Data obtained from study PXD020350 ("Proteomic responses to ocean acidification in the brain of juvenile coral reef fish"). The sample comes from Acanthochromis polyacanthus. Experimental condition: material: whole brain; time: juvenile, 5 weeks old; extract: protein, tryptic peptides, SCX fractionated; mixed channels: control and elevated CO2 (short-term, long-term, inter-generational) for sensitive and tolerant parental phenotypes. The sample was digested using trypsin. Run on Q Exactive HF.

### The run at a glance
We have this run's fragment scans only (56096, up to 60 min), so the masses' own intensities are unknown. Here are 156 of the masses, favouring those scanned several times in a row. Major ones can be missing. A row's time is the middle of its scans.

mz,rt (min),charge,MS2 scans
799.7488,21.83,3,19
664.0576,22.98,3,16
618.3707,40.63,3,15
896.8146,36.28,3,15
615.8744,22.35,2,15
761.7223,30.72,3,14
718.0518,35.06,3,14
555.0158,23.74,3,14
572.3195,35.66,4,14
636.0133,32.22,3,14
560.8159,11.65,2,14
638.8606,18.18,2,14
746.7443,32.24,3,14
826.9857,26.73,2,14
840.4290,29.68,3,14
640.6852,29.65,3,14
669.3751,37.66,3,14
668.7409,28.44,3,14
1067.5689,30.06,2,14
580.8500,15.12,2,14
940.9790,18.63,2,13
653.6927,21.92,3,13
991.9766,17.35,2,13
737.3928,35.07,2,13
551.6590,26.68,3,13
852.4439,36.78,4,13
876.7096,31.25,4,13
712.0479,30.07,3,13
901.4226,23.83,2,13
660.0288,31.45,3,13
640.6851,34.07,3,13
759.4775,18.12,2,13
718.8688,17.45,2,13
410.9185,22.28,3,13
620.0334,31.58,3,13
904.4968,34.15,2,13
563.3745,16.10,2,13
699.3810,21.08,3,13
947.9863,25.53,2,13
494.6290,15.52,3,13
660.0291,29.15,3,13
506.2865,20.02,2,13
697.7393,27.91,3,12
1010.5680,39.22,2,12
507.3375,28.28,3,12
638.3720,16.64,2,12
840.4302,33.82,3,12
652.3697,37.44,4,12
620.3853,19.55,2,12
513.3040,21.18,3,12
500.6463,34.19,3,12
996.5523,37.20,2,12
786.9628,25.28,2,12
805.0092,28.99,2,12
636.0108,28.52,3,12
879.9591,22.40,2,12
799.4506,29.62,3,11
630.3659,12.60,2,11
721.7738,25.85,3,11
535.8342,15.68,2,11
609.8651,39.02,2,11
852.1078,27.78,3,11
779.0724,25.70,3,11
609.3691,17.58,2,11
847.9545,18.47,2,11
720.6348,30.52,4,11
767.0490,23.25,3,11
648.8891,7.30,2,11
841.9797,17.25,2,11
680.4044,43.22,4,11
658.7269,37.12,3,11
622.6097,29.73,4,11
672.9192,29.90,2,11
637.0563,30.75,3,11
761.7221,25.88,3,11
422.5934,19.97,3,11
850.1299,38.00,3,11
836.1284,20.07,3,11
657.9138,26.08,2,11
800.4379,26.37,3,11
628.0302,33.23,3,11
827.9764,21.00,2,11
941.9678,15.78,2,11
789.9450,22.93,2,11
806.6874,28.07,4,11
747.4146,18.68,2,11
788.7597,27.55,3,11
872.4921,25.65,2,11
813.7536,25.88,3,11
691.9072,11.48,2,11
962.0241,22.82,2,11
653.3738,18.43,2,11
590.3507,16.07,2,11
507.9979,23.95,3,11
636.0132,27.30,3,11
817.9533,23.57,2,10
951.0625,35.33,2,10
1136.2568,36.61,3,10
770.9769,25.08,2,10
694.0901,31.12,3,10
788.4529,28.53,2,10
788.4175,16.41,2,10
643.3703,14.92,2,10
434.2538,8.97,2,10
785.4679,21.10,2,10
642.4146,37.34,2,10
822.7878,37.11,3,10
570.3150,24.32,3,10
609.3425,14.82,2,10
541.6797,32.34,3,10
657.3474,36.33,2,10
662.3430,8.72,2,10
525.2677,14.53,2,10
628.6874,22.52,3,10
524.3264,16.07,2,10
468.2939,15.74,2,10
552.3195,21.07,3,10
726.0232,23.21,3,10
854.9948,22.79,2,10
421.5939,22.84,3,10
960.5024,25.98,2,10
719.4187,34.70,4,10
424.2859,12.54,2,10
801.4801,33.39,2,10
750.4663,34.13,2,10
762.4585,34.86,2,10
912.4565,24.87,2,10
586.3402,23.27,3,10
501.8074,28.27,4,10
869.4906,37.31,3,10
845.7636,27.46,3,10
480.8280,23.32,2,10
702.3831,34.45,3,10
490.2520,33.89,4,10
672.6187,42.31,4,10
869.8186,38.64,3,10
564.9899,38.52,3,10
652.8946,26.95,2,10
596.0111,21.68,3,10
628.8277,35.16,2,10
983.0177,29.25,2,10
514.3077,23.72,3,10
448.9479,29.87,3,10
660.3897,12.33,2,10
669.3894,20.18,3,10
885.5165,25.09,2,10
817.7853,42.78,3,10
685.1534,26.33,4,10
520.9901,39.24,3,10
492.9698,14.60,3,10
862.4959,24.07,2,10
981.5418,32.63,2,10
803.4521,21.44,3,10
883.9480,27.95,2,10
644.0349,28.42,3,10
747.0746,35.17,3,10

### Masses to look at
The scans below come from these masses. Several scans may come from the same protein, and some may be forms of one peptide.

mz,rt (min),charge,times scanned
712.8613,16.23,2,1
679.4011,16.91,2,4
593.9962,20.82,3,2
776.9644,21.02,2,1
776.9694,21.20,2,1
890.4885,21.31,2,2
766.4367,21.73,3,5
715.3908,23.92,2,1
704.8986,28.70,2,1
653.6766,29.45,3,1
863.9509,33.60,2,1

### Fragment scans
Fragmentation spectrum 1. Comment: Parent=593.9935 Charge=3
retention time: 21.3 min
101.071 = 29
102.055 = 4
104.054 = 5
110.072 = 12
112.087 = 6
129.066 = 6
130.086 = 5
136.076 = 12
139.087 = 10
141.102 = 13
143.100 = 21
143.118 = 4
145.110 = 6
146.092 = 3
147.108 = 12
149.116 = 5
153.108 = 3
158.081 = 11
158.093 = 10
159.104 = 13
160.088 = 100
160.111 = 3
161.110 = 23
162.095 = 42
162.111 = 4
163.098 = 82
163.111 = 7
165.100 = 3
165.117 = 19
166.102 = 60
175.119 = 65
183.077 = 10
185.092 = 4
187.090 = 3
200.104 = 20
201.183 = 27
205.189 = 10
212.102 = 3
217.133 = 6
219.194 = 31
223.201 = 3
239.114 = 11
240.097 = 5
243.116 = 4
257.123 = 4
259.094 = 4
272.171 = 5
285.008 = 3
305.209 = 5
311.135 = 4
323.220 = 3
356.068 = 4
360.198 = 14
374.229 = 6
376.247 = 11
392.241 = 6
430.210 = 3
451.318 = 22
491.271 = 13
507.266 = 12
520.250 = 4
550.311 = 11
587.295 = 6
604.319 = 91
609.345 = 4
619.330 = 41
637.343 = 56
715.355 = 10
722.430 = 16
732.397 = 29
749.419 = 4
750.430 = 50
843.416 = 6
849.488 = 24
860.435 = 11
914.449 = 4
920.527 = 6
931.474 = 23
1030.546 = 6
Labelled peaks:
175.119 y1+ +R
360.198 y4+ +GGA
507.266 y5+ +F
604.319 y6+ +P
860.435 y8+ +QQ
931.474 y9+ +A
1030.546 y10+ +V
392.241 b1+ +(itraq8)-S
550.311 b3+ +TG
637.343 b4+ +S
750.430 b5+ +I
849.488 b6+ +V
920.527 b7+ +A
158.093 y1-NH3+
587.295 y6-NH3+
715.355 y7-NH3+
843.416 y8-NH3+
914.449 y9-NH3+
619.330 b4-H2O+
609.345 a4+
722.430 a5+
430.210 QPFG internal
101.071 imm(Q)
112.087 imm(R-NH3)
Ranked matches: {"(itraq8)-STGSIVAQQPFGGAR": "99%"}
Source protein: Multifunctional fusion protein (A0A3Q1FNP5)

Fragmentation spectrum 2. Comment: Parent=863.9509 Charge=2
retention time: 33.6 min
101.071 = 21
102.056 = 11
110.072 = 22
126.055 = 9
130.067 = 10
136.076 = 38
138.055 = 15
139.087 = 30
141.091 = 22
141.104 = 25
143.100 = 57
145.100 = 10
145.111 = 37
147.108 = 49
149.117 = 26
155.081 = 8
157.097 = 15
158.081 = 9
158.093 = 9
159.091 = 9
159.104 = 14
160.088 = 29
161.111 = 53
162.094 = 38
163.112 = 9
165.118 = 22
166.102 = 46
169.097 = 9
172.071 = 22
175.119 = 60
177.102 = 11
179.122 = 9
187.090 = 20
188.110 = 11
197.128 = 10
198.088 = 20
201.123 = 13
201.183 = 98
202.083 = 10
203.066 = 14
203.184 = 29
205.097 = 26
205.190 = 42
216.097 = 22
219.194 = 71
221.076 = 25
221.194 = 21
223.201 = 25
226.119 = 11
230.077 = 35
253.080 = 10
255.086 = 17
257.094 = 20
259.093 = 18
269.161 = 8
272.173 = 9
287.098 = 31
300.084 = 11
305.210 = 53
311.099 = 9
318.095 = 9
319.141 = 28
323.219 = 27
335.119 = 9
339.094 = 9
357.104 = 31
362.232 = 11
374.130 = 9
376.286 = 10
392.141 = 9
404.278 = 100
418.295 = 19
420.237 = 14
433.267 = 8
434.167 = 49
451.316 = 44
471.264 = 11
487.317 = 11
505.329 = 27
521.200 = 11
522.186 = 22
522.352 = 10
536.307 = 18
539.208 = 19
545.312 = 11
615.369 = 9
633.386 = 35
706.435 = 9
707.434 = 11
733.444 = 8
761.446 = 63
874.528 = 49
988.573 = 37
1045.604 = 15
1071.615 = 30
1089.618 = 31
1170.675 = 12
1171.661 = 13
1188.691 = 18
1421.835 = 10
Labelled peaks:
221.076 y2+ +DS
335.119 y3+ +N
392.141 y4+ +G
539.208 y5+ +F
404.278 b1+ +(itraq8)-V
505.329 b2+ +T
633.386 b3+ +Q
761.446 b4+ +Q
874.528 b5+ +L
988.573 b6+ +N
1089.618 b7+ +T
1188.691 b8+ +V
203.066 y2-H2O+
318.095 y3-NH3+
374.130 y4-H2O+
521.200 y5-H2O+
522.186 y5-NH3+
487.317 b2-H2O+
615.369 b3-H2O+
1071.615 b7-H2O+
1170.675 b8-H2O+
1171.661 b8-NH3+
376.286 a1+
287.098 GND internal
319.141 FGN internal
434.167 FGND internal
101.071 imm(Q)
305.210 cleaved tag
Ranked matches: {"(itraq8)-VTQQLNTVFGNDS": "99%"}
Source protein: GMP reductase (GMPR, A0A3Q1F5E8)

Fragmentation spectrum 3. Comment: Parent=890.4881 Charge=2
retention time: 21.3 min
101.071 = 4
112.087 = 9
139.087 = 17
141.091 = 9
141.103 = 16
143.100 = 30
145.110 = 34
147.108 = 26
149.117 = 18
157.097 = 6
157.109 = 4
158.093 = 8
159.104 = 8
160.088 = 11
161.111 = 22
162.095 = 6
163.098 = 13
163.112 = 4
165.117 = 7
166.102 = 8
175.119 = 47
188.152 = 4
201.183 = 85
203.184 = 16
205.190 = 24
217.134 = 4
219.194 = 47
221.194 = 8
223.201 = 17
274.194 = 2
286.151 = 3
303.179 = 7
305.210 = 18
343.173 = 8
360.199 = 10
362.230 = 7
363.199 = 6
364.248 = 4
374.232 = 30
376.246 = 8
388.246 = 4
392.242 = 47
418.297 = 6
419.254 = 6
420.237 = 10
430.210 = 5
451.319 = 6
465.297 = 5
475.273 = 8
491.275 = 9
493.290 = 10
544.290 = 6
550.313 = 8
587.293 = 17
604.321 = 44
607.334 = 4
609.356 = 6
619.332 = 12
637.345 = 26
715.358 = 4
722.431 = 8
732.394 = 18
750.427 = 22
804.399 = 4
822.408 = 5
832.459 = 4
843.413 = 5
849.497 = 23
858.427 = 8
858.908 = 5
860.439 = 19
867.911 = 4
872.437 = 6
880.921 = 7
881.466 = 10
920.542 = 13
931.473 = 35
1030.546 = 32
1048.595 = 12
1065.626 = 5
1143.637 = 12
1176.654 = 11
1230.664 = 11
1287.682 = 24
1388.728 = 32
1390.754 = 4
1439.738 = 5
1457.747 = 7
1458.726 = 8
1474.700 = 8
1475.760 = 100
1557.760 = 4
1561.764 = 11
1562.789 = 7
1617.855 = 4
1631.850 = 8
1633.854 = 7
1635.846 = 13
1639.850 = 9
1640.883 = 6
The same neutral mass as scan 1, in a different charge state and at about the same time. The peaks in common include that scan's b6+, b7+, y1+, y4+, y6+, y8+, y9+ and y10+.
Labelled peaks:
175.119 y1+ +R
303.179 y3+ +GA
360.199 y4+ +G
604.321 y6+ +PF
860.439 y8+ +QQ
931.473 y9+ +A
1030.546 y10+ +V
1143.637 y11+ +I
1230.664 y12+ +S
1287.682 y13+ +G
1388.728 y14+ +T
392.242 b1+ +(itraq8)-S
493.290 b2+ +T
550.313 b3+ +G
637.345 b4+ +S
750.427 b5+ +I
849.497 b6+ +V
920.542 b7+ +A
1048.595 b8+ +Q
1176.654 b9+ +Q
157.109 y1-H2O+
158.093 y1-NH3+
286.151 y3-NH3+
343.173 y4-NH3+
587.293 y6-NH3+
715.358 y7-NH3+
843.413 y8-NH3+
619.332 b4-H2O+
364.248 a1+
465.297 a2+
722.431 a5+
430.210 QPFG internal
101.071 imm(Q)
112.087 imm(R-NH3)
Ranked matches: {"(itraq8)-STGSIVAQQPFGGAR": "99%"}
Source protein: Multifunctional fusion protein (A0A3Q1FNP5)

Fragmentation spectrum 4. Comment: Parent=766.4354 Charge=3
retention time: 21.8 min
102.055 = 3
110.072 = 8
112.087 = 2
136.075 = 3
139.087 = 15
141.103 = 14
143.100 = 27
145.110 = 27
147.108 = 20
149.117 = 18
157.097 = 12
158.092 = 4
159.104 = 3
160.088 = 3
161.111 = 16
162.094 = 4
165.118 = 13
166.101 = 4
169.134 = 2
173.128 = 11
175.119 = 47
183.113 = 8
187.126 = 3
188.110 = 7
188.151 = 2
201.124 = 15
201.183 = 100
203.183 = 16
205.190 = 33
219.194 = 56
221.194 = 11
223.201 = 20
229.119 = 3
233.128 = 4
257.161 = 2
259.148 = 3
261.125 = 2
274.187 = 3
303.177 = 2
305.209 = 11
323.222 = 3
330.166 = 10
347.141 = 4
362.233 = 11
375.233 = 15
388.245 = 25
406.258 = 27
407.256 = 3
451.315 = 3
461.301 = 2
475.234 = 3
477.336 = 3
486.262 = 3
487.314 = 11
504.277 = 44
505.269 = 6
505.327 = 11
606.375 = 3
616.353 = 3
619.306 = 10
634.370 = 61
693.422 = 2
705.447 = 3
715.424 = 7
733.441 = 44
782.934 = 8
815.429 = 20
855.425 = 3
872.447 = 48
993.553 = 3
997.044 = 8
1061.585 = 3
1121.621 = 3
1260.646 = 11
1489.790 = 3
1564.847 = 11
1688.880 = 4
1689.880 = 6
Labelled peaks:
175.119 y1+ +R
274.187 y2+ +V
375.233 y3+ +T
504.277 y4+ +E
619.306 y5+ +D
815.429 y7+ +PV
872.447 y8+ +G
1564.847 y11+ +PYK(itraq8)
782.934 y11++
406.258 b1+ +(itraq8)-T
505.327 b2+ +V
634.370 b3+ +E
733.441 b4+ +V
993.553 b6+ +PY
158.092 y1-NH3+
257.161 y2-NH3+
486.262 y4-H2O+
855.425 y8-NH3+
487.314 b2-H2O+
616.353 b3-H2O+
715.424 b4-H2O+
477.336 a2+
606.375 a3+
705.447 a4+
330.166 ETV internal
693.422 PYK(itraq8) internal
102.055 imm(E)
112.087 imm(R-NH3)
136.075 imm(Y)
Ranked matches: {"(itraq8)-TVEVPYK(itraq8)GPVDETVR": "99%"}
Source protein: GMP reductase (GMPR, A0A3Q1F5E8)

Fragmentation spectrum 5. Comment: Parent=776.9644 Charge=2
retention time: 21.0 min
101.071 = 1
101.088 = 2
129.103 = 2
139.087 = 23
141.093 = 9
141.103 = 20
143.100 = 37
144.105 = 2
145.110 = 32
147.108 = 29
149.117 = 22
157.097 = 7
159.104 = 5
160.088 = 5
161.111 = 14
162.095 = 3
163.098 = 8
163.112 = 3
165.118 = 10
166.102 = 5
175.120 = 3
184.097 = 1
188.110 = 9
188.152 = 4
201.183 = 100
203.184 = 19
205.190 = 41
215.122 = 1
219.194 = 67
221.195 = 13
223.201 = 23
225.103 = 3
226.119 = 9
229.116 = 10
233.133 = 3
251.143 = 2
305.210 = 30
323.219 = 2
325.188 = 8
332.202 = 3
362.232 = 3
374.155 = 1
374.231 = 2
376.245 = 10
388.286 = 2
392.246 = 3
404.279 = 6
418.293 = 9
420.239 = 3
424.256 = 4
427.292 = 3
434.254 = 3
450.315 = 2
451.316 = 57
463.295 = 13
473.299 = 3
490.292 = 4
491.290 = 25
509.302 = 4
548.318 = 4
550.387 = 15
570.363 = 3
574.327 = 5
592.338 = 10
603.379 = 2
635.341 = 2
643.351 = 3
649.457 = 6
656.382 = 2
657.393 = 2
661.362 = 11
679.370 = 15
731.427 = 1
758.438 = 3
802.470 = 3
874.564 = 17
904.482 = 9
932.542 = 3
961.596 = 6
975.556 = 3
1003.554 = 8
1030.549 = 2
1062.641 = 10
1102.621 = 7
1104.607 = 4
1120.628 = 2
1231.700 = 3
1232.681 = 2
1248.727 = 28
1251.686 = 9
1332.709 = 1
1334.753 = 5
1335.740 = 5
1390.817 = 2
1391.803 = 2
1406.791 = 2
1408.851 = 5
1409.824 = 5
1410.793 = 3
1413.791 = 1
Labelled peaks:
451.316 y1+ +K(itraq8)
550.387 y2+ +V
649.457 y3+ +V
874.564 y5+ +PQ
961.596 y6+ +S
1062.641 y7+ +T
491.290 b1+ +(itraq8)-W
592.338 b2+ +T
679.370 b3+ +S
904.482 b5+ +PQ
1003.554 b6+ +V
1102.621 b7+ +V
574.327 b2-H2O+
661.362 b3-H2O+
463.295 a1+
975.556 a6+
325.188 PQV internal
424.256 PQVV internal
101.071 imm(Q)
305.210 cleaved tag
Ranked matches: {"(itraq8)-WTSPQVVK(itraq8)": "99%"}
Source protein: Multifunctional fusion protein (A0A3Q1FNP5)

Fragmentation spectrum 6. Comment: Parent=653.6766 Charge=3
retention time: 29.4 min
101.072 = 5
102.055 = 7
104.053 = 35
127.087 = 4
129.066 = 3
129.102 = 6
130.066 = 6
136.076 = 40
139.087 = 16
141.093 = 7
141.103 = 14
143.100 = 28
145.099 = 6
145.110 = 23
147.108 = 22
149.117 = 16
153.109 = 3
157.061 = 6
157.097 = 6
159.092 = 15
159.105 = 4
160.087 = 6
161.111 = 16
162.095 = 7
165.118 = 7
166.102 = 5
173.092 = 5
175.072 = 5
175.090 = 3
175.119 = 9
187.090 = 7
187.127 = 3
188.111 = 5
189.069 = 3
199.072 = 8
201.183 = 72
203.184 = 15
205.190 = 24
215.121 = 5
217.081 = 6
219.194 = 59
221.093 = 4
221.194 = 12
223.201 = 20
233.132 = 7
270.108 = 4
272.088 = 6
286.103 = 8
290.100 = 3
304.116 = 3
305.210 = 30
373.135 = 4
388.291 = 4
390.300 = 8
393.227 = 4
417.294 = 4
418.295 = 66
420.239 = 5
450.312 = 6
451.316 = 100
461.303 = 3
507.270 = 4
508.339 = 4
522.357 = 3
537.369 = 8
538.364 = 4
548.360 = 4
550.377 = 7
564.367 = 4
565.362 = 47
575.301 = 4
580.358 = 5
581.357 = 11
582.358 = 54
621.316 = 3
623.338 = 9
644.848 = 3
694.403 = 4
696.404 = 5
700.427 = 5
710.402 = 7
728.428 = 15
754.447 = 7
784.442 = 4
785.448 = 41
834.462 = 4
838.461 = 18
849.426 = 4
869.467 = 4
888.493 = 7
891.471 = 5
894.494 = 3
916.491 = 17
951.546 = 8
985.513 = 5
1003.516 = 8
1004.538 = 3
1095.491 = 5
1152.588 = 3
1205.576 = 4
Labelled peaks:
451.316 y1+ +K(itraq8)
582.358 y2+ +M
754.447 y4+ +TA
869.467 y5+ +D
418.295 b1+ +(itraq8)-L
565.362 b2+ +F
728.428 b3+ +Y
785.448 b4+ +G
916.491 b5+ +M
1003.516 b6+ +S
1205.576 b8+ +SD
985.513 b6-H2O+
390.300 a1+
537.369 a2+
700.427 a3+
888.493 a5+
272.088 SSD-H2O internal
290.100 SSD internal
104.053 imm(M)
136.076 imm(Y)
305.210 cleaved tag
Ranked matches: {"(itraq8)-LFYGMSSDTAMK(itraq8)": "99%"}
Source protein: GMP reductase (GMPR, A0A3Q1F5E8)

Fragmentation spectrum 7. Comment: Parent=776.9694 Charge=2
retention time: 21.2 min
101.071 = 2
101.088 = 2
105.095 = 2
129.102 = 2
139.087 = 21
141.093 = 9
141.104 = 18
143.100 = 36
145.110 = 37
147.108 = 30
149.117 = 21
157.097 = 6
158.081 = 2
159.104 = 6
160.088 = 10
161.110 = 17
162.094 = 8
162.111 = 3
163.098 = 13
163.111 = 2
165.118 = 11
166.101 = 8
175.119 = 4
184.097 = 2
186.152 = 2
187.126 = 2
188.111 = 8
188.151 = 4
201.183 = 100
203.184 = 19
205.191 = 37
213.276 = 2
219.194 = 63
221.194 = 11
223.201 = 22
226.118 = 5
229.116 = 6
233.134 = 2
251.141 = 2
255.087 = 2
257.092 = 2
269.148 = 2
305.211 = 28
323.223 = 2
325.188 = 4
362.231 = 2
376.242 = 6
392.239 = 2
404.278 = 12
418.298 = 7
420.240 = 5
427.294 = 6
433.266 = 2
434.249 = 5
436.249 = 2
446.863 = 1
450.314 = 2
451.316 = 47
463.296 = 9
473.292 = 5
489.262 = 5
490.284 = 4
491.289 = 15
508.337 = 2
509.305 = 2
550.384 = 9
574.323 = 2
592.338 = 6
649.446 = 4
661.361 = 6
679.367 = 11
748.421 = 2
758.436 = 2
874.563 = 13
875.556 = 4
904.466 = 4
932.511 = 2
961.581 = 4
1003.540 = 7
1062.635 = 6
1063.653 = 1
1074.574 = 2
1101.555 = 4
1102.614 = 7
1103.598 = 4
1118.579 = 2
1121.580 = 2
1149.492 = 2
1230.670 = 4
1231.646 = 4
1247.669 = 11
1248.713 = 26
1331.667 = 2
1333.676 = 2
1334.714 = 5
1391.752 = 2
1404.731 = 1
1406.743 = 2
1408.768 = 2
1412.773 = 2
The same precursor as scan 5 and at about the same time. The peaks in common include that scan's b6+, b7+, y1+, y2+, y3+, y5+, y6+ and y7+.
Labelled peaks:
451.316 y1+ +K(itraq8)
550.384 y2+ +V
649.446 y3+ +V
874.563 y5+ +PQ
961.581 y6+ +S
1062.635 y7+ +T
491.289 b1+ +(itraq8)-W
592.338 b2+ +T
679.367 b3+ +S
904.466 b5+ +PQ
1003.540 b6+ +V
1102.614 b7+ +V
574.323 b2-H2O+
661.361 b3-H2O+
463.296 a1+
101.071 imm(Q)
305.211 cleaved tag
Ranked matches: {"(itraq8)-WTSPQVVK(itraq8)": "99%"}
Source protein: Multifunctional fusion protein (A0A3Q1FNP5)

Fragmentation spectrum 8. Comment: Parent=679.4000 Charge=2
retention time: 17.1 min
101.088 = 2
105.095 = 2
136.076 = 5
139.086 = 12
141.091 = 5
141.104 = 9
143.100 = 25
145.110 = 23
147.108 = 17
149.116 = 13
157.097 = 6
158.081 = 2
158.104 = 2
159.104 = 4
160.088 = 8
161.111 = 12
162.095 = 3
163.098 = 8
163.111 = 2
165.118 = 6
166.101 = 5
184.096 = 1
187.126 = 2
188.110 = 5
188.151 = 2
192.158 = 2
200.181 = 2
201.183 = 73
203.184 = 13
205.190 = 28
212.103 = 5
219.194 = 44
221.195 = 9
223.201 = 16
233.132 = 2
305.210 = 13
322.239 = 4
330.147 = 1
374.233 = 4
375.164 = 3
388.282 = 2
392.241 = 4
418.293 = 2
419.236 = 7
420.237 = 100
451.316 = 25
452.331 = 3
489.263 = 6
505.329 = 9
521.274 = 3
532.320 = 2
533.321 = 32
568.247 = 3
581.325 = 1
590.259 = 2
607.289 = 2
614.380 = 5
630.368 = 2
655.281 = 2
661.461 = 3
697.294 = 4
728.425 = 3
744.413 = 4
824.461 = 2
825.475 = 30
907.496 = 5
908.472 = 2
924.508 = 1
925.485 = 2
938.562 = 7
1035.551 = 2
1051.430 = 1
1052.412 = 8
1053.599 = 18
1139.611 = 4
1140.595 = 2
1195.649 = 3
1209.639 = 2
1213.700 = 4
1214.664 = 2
Labelled peaks: no assignments
Ranked matches: not identified

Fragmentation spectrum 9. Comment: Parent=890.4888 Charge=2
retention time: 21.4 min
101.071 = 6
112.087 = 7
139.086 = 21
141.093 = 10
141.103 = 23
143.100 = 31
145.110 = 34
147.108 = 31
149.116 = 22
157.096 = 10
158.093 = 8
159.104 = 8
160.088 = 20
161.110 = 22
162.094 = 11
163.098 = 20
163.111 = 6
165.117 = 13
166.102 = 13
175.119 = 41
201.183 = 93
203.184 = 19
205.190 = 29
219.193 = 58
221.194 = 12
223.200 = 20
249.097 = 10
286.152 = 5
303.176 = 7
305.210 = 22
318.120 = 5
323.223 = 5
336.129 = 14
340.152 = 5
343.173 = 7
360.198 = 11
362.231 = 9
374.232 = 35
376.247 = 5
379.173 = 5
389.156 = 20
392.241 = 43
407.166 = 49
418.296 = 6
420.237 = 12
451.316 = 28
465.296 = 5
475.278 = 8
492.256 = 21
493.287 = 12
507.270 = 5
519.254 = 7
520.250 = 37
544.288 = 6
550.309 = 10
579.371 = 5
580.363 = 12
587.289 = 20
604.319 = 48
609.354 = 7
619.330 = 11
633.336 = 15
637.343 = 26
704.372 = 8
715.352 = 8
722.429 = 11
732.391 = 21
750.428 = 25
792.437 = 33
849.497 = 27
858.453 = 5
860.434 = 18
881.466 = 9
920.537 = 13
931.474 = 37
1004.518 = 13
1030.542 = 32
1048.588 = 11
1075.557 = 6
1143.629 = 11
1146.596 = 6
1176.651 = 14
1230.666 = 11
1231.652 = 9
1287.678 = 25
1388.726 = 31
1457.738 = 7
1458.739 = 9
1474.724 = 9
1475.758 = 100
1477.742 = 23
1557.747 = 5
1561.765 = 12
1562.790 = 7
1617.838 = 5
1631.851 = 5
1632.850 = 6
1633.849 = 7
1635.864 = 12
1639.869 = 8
The same precursor as scan 3 and at about the same time. The peaks in common include that scan's y6+, y8+, y9+, y10+, y11+, y12+, y13+ and y14+.
Labelled peaks:
175.119 y1+ +R
303.176 y3+ +GA
360.198 y4+ +G
507.270 y5+ +F
604.319 y6+ +P
860.434 y8+ +QQ
931.474 y9+ +A
1030.542 y10+ +V
1143.629 y11+ +I
1230.666 y12+ +S
1287.678 y13+ +G
1388.726 y14+ +T
392.241 b1+ +(itraq8)-S
493.287 b2+ +T
550.309 b3+ +G
637.343 b4+ +S
750.428 b5+ +I
849.497 b6+ +V
920.537 b7+ +A
1048.588 b8+ +Q
1176.651 b9+ +Q
158.093 y1-NH3+
286.152 y3-NH3+
343.173 y4-NH3+
587.289 y6-NH3+
715.352 y7-NH3+
475.278 b2-H2O+
619.330 b4-H2O+
465.296 a2+
609.354 a4+
722.429 a5+
101.071 imm(Q)
112.087 imm(R-NH3)
305.210 cleaved tag
Ranked matches: {"(itraq8)-STGSIVAQQPFGGAR": "99%"}
Source protein: Multifunctional fusion protein (A0A3Q1FNP5)

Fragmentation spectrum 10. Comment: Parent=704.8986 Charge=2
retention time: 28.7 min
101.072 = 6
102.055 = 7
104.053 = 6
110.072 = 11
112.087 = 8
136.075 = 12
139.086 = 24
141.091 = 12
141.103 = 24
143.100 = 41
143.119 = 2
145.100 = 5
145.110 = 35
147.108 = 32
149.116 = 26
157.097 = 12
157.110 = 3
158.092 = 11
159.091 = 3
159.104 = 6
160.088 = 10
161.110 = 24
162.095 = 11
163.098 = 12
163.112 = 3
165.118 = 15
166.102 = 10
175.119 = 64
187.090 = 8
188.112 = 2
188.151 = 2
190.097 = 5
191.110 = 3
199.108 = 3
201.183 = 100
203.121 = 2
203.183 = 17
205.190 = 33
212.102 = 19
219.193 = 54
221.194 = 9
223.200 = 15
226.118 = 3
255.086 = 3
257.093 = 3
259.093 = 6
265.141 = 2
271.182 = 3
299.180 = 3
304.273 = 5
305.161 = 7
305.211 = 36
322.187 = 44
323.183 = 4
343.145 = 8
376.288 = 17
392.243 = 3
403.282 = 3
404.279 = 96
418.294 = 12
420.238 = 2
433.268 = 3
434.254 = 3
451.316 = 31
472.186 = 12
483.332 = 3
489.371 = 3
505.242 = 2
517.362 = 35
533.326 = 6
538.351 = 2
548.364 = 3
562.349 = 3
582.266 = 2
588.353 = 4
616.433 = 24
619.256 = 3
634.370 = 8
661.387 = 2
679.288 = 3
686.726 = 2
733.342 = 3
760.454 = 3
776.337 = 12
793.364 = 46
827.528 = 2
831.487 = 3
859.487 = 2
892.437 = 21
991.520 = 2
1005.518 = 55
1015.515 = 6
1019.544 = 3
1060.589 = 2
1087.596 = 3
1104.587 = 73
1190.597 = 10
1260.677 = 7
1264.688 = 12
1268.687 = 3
Labelled peaks:
175.119 y1+ +R
322.187 y2+ +F
582.266 y4+ +ME
793.364 y6+ +PN
892.437 y7+ +V
1005.518 y8+ +I
404.279 b1+ +(itraq8)-V
517.362 b2+ +I
616.433 b3+ +V
827.528 b5+ +PN
157.110 y1-H2O+
158.092 y1-NH3+
305.161 y2-NH3+
679.288 y5-NH3+
776.337 y6-NH3+
376.288 a1+
489.371 a2+
343.145 PNM internal
472.186 PNME internal
619.256 PNMEF internal
102.055 imm(E)
104.053 imm(M)
112.087 imm(R-NH3)
305.211 cleaved tag
Ranked matches: {"(itraq8)-VIVPNMEFR": "99%"}
Source protein: Exportin-2 (A0A3Q1FA05)

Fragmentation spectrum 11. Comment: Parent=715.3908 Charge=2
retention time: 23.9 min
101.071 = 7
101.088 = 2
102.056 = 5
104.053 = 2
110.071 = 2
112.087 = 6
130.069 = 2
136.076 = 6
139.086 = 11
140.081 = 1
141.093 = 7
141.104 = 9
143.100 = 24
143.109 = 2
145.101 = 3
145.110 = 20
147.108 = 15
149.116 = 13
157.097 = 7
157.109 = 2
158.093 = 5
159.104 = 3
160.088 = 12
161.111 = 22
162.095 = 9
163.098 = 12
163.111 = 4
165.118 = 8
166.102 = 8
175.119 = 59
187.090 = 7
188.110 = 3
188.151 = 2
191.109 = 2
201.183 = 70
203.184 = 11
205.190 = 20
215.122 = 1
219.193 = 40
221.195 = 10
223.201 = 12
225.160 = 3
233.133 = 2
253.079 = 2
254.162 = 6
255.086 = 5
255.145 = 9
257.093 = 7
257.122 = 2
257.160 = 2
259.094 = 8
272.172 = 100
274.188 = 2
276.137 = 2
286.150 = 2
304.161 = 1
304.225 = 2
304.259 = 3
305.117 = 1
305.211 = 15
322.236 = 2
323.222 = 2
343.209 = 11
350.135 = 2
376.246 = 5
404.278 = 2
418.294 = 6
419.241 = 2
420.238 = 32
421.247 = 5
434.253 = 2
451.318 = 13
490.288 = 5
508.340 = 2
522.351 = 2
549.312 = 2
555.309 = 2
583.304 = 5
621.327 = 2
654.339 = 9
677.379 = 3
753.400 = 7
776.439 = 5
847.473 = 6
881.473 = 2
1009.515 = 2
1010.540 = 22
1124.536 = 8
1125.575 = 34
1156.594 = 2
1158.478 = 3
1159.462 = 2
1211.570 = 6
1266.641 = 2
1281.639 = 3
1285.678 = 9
Labelled peaks:
175.119 y1+ +R
274.188 y2+ +V
549.312 y4+ +QF
677.379 y5+ +Q
776.439 y6+ +V
847.473 y7+ +A
1010.540 y8+ +Y
420.238 b1+ +(itraq8)-D
583.304 b2+ +Y
654.339 b3+ +A
753.400 b4+ +V
881.473 b5+ +Q
1009.515 b6+ +Q
1156.594 b7+ +F
157.109 y1-H2O+
158.093 y1-NH3+
257.160 y2-NH3+
555.309 a2+
101.071 imm(Q)
112.087 imm(R-NH3)
136.076 imm(Y)
305.211 cleaved tag
Ranked matches: {"(itraq8)-DYAVQQFVR": "99%"}
Source protein: Isobutyryl-CoA dehydrogenase, mitochondrial (A0A3Q1GN86)

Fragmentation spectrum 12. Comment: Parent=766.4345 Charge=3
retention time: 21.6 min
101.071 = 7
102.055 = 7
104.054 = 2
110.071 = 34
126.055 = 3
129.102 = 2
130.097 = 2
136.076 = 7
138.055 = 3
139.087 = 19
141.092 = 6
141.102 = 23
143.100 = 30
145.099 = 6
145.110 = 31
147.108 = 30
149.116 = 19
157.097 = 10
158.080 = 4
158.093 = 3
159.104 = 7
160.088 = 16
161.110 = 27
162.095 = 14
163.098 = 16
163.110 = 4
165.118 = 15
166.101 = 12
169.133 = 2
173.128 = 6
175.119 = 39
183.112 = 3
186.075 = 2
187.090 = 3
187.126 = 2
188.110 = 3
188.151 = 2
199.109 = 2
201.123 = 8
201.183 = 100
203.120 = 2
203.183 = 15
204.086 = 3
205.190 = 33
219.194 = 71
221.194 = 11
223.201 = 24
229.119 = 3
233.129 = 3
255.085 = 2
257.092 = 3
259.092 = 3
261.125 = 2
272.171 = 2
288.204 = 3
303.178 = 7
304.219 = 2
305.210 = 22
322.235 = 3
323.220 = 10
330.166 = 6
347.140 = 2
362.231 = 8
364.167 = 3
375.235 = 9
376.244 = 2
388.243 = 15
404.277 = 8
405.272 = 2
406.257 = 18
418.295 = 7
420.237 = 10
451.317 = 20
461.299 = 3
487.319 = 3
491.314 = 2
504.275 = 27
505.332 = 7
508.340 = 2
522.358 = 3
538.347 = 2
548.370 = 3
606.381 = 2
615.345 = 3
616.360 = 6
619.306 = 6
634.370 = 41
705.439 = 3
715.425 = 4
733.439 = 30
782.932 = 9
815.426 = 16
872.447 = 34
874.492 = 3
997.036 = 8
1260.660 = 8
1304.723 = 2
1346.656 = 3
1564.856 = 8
The same precursor as scan 4 and at about the same time. Recurring here: scan 4's y1+, y3+, y4+, y5+, y7+, y8+, y11+ and y11++.
Labelled peaks:
175.119 y1+ +R
375.235 y3+ +TV
504.275 y4+ +E
619.306 y5+ +D
815.426 y7+ +PV
872.447 y8+ +G
1304.723 y9+ +K(itraq8)
1564.856 y11+ +PY
782.932 y11++
406.257 b1+ +(itraq8)-T
505.332 b2+ +V
634.370 b3+ +E
733.439 b4+ +V
158.093 y1-NH3+
487.319 b2-H2O+
616.360 b3-H2O+
715.425 b4-H2O+
606.381 a3+
705.439 a4+
330.166 ETV internal
102.055 imm(E)
136.076 imm(Y)
Ranked matches: {"(itraq8)-TVEVPYK(itraq8)GPVDETVR": "99%"}
Source protein: GMP reductase (GMPR, A0A3Q1F5E8)

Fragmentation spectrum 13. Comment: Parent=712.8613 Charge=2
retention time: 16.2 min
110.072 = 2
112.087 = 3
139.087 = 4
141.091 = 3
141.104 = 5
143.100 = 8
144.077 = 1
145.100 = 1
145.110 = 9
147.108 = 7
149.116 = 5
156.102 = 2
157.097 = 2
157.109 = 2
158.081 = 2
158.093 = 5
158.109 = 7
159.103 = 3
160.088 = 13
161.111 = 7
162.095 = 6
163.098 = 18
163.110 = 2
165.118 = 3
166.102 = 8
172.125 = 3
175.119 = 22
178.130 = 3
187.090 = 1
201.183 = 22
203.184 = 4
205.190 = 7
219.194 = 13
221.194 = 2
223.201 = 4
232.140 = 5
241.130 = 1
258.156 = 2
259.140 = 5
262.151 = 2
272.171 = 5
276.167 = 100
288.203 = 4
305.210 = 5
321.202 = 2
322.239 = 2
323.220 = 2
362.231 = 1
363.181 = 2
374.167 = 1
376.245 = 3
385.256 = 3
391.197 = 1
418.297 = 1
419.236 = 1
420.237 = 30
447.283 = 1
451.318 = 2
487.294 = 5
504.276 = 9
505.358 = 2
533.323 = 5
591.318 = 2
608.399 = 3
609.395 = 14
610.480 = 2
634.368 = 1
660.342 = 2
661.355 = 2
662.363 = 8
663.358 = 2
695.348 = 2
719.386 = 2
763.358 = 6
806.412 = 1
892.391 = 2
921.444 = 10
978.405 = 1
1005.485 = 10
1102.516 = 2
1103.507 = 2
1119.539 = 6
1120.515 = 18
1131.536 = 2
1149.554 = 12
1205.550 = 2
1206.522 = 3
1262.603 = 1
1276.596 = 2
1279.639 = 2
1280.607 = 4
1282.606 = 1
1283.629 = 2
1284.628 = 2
Labelled peaks:
175.119 y1+ +R
276.167 y2+ +T
391.197 y3+ +D
504.276 y4+ +I
763.358 y7+ +GSD
892.391 y8+ +E
1005.485 y9+ +L
420.237 b1+ +(itraq8)-D
533.323 b2+ +L
662.363 b3+ +E
719.386 b4+ +G
806.412 b5+ +S
921.444 b6+ +D
1149.554 b8+ +ID
157.109 y1-H2O+
158.093 y1-NH3+
258.156 y2-H2O+
259.140 y2-NH3+
374.167 y3-NH3+
1131.536 b8-H2O+
634.368 a3+
112.087 imm(R-NH3)
305.210 cleaved tag
Ranked matches: {"(itraq8)-DLEGSDIDTR": "99%"}
Source protein: Exportin-2 (A0A3Q1FA05)

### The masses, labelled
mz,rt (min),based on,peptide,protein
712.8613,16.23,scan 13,(itraq8)-DLEGSDIDTR,Exportin-2 (A0A3Q1FA05)
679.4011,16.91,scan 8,unassigned,-
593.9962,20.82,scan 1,(itraq8)-STGSIVAQQPFGGAR,Multifunctional fusion protein (A0A3Q1FNP5)
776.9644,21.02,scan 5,(itraq8)-WTSPQVVK(itraq8),Multifunctional fusion protein (A0A3Q1FNP5)
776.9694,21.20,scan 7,(itraq8)-WTSPQVVK(itraq8),Multifunctional fusion protein (A0A3Q1FNP5)
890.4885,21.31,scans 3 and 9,(itraq8)-STGSIVAQQPFGGAR,Multifunctional fusion protein (A0A3Q1FNP5)
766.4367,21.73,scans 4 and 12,(itraq8)-TVEVPYK(itraq8)GPVDETVR,GMPR
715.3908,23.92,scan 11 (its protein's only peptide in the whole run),(itraq8)-DYAVQQFVR,"Isobutyryl-CoA dehydrogenase, mitochondrial (A0A3Q1GN86) (rests on one peptide)"
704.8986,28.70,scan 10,(itraq8)-VIVPNMEFR,Exportin-2 (A0A3Q1FA05)
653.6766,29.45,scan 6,(itraq8)-LFYGMSSDTAMK(itraq8),GMPR
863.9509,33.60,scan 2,(itraq8)-VTQQLNTVFGNDS,GMPR

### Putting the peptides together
- Scans 1, 3, 5, 7 and 9: 2 peptides of Multifunctional fusion protein (A0A3Q1FNP5). These scans cover residues 503-517 and 534-541 of its 602 residues.
- Scans 2, 4, 6 and 12: 3 peptides of GMP reductase (GMPR, A0A3Q1F5E8). These scans cover residues 265-276, 292-306 and 336-348 of its 348 residues.
- Scans 10 and 13: 2 peptides of Exportin-2 (A0A3Q1FA05). These scans cover residues 347-355 and 373-382 of its 971 residues.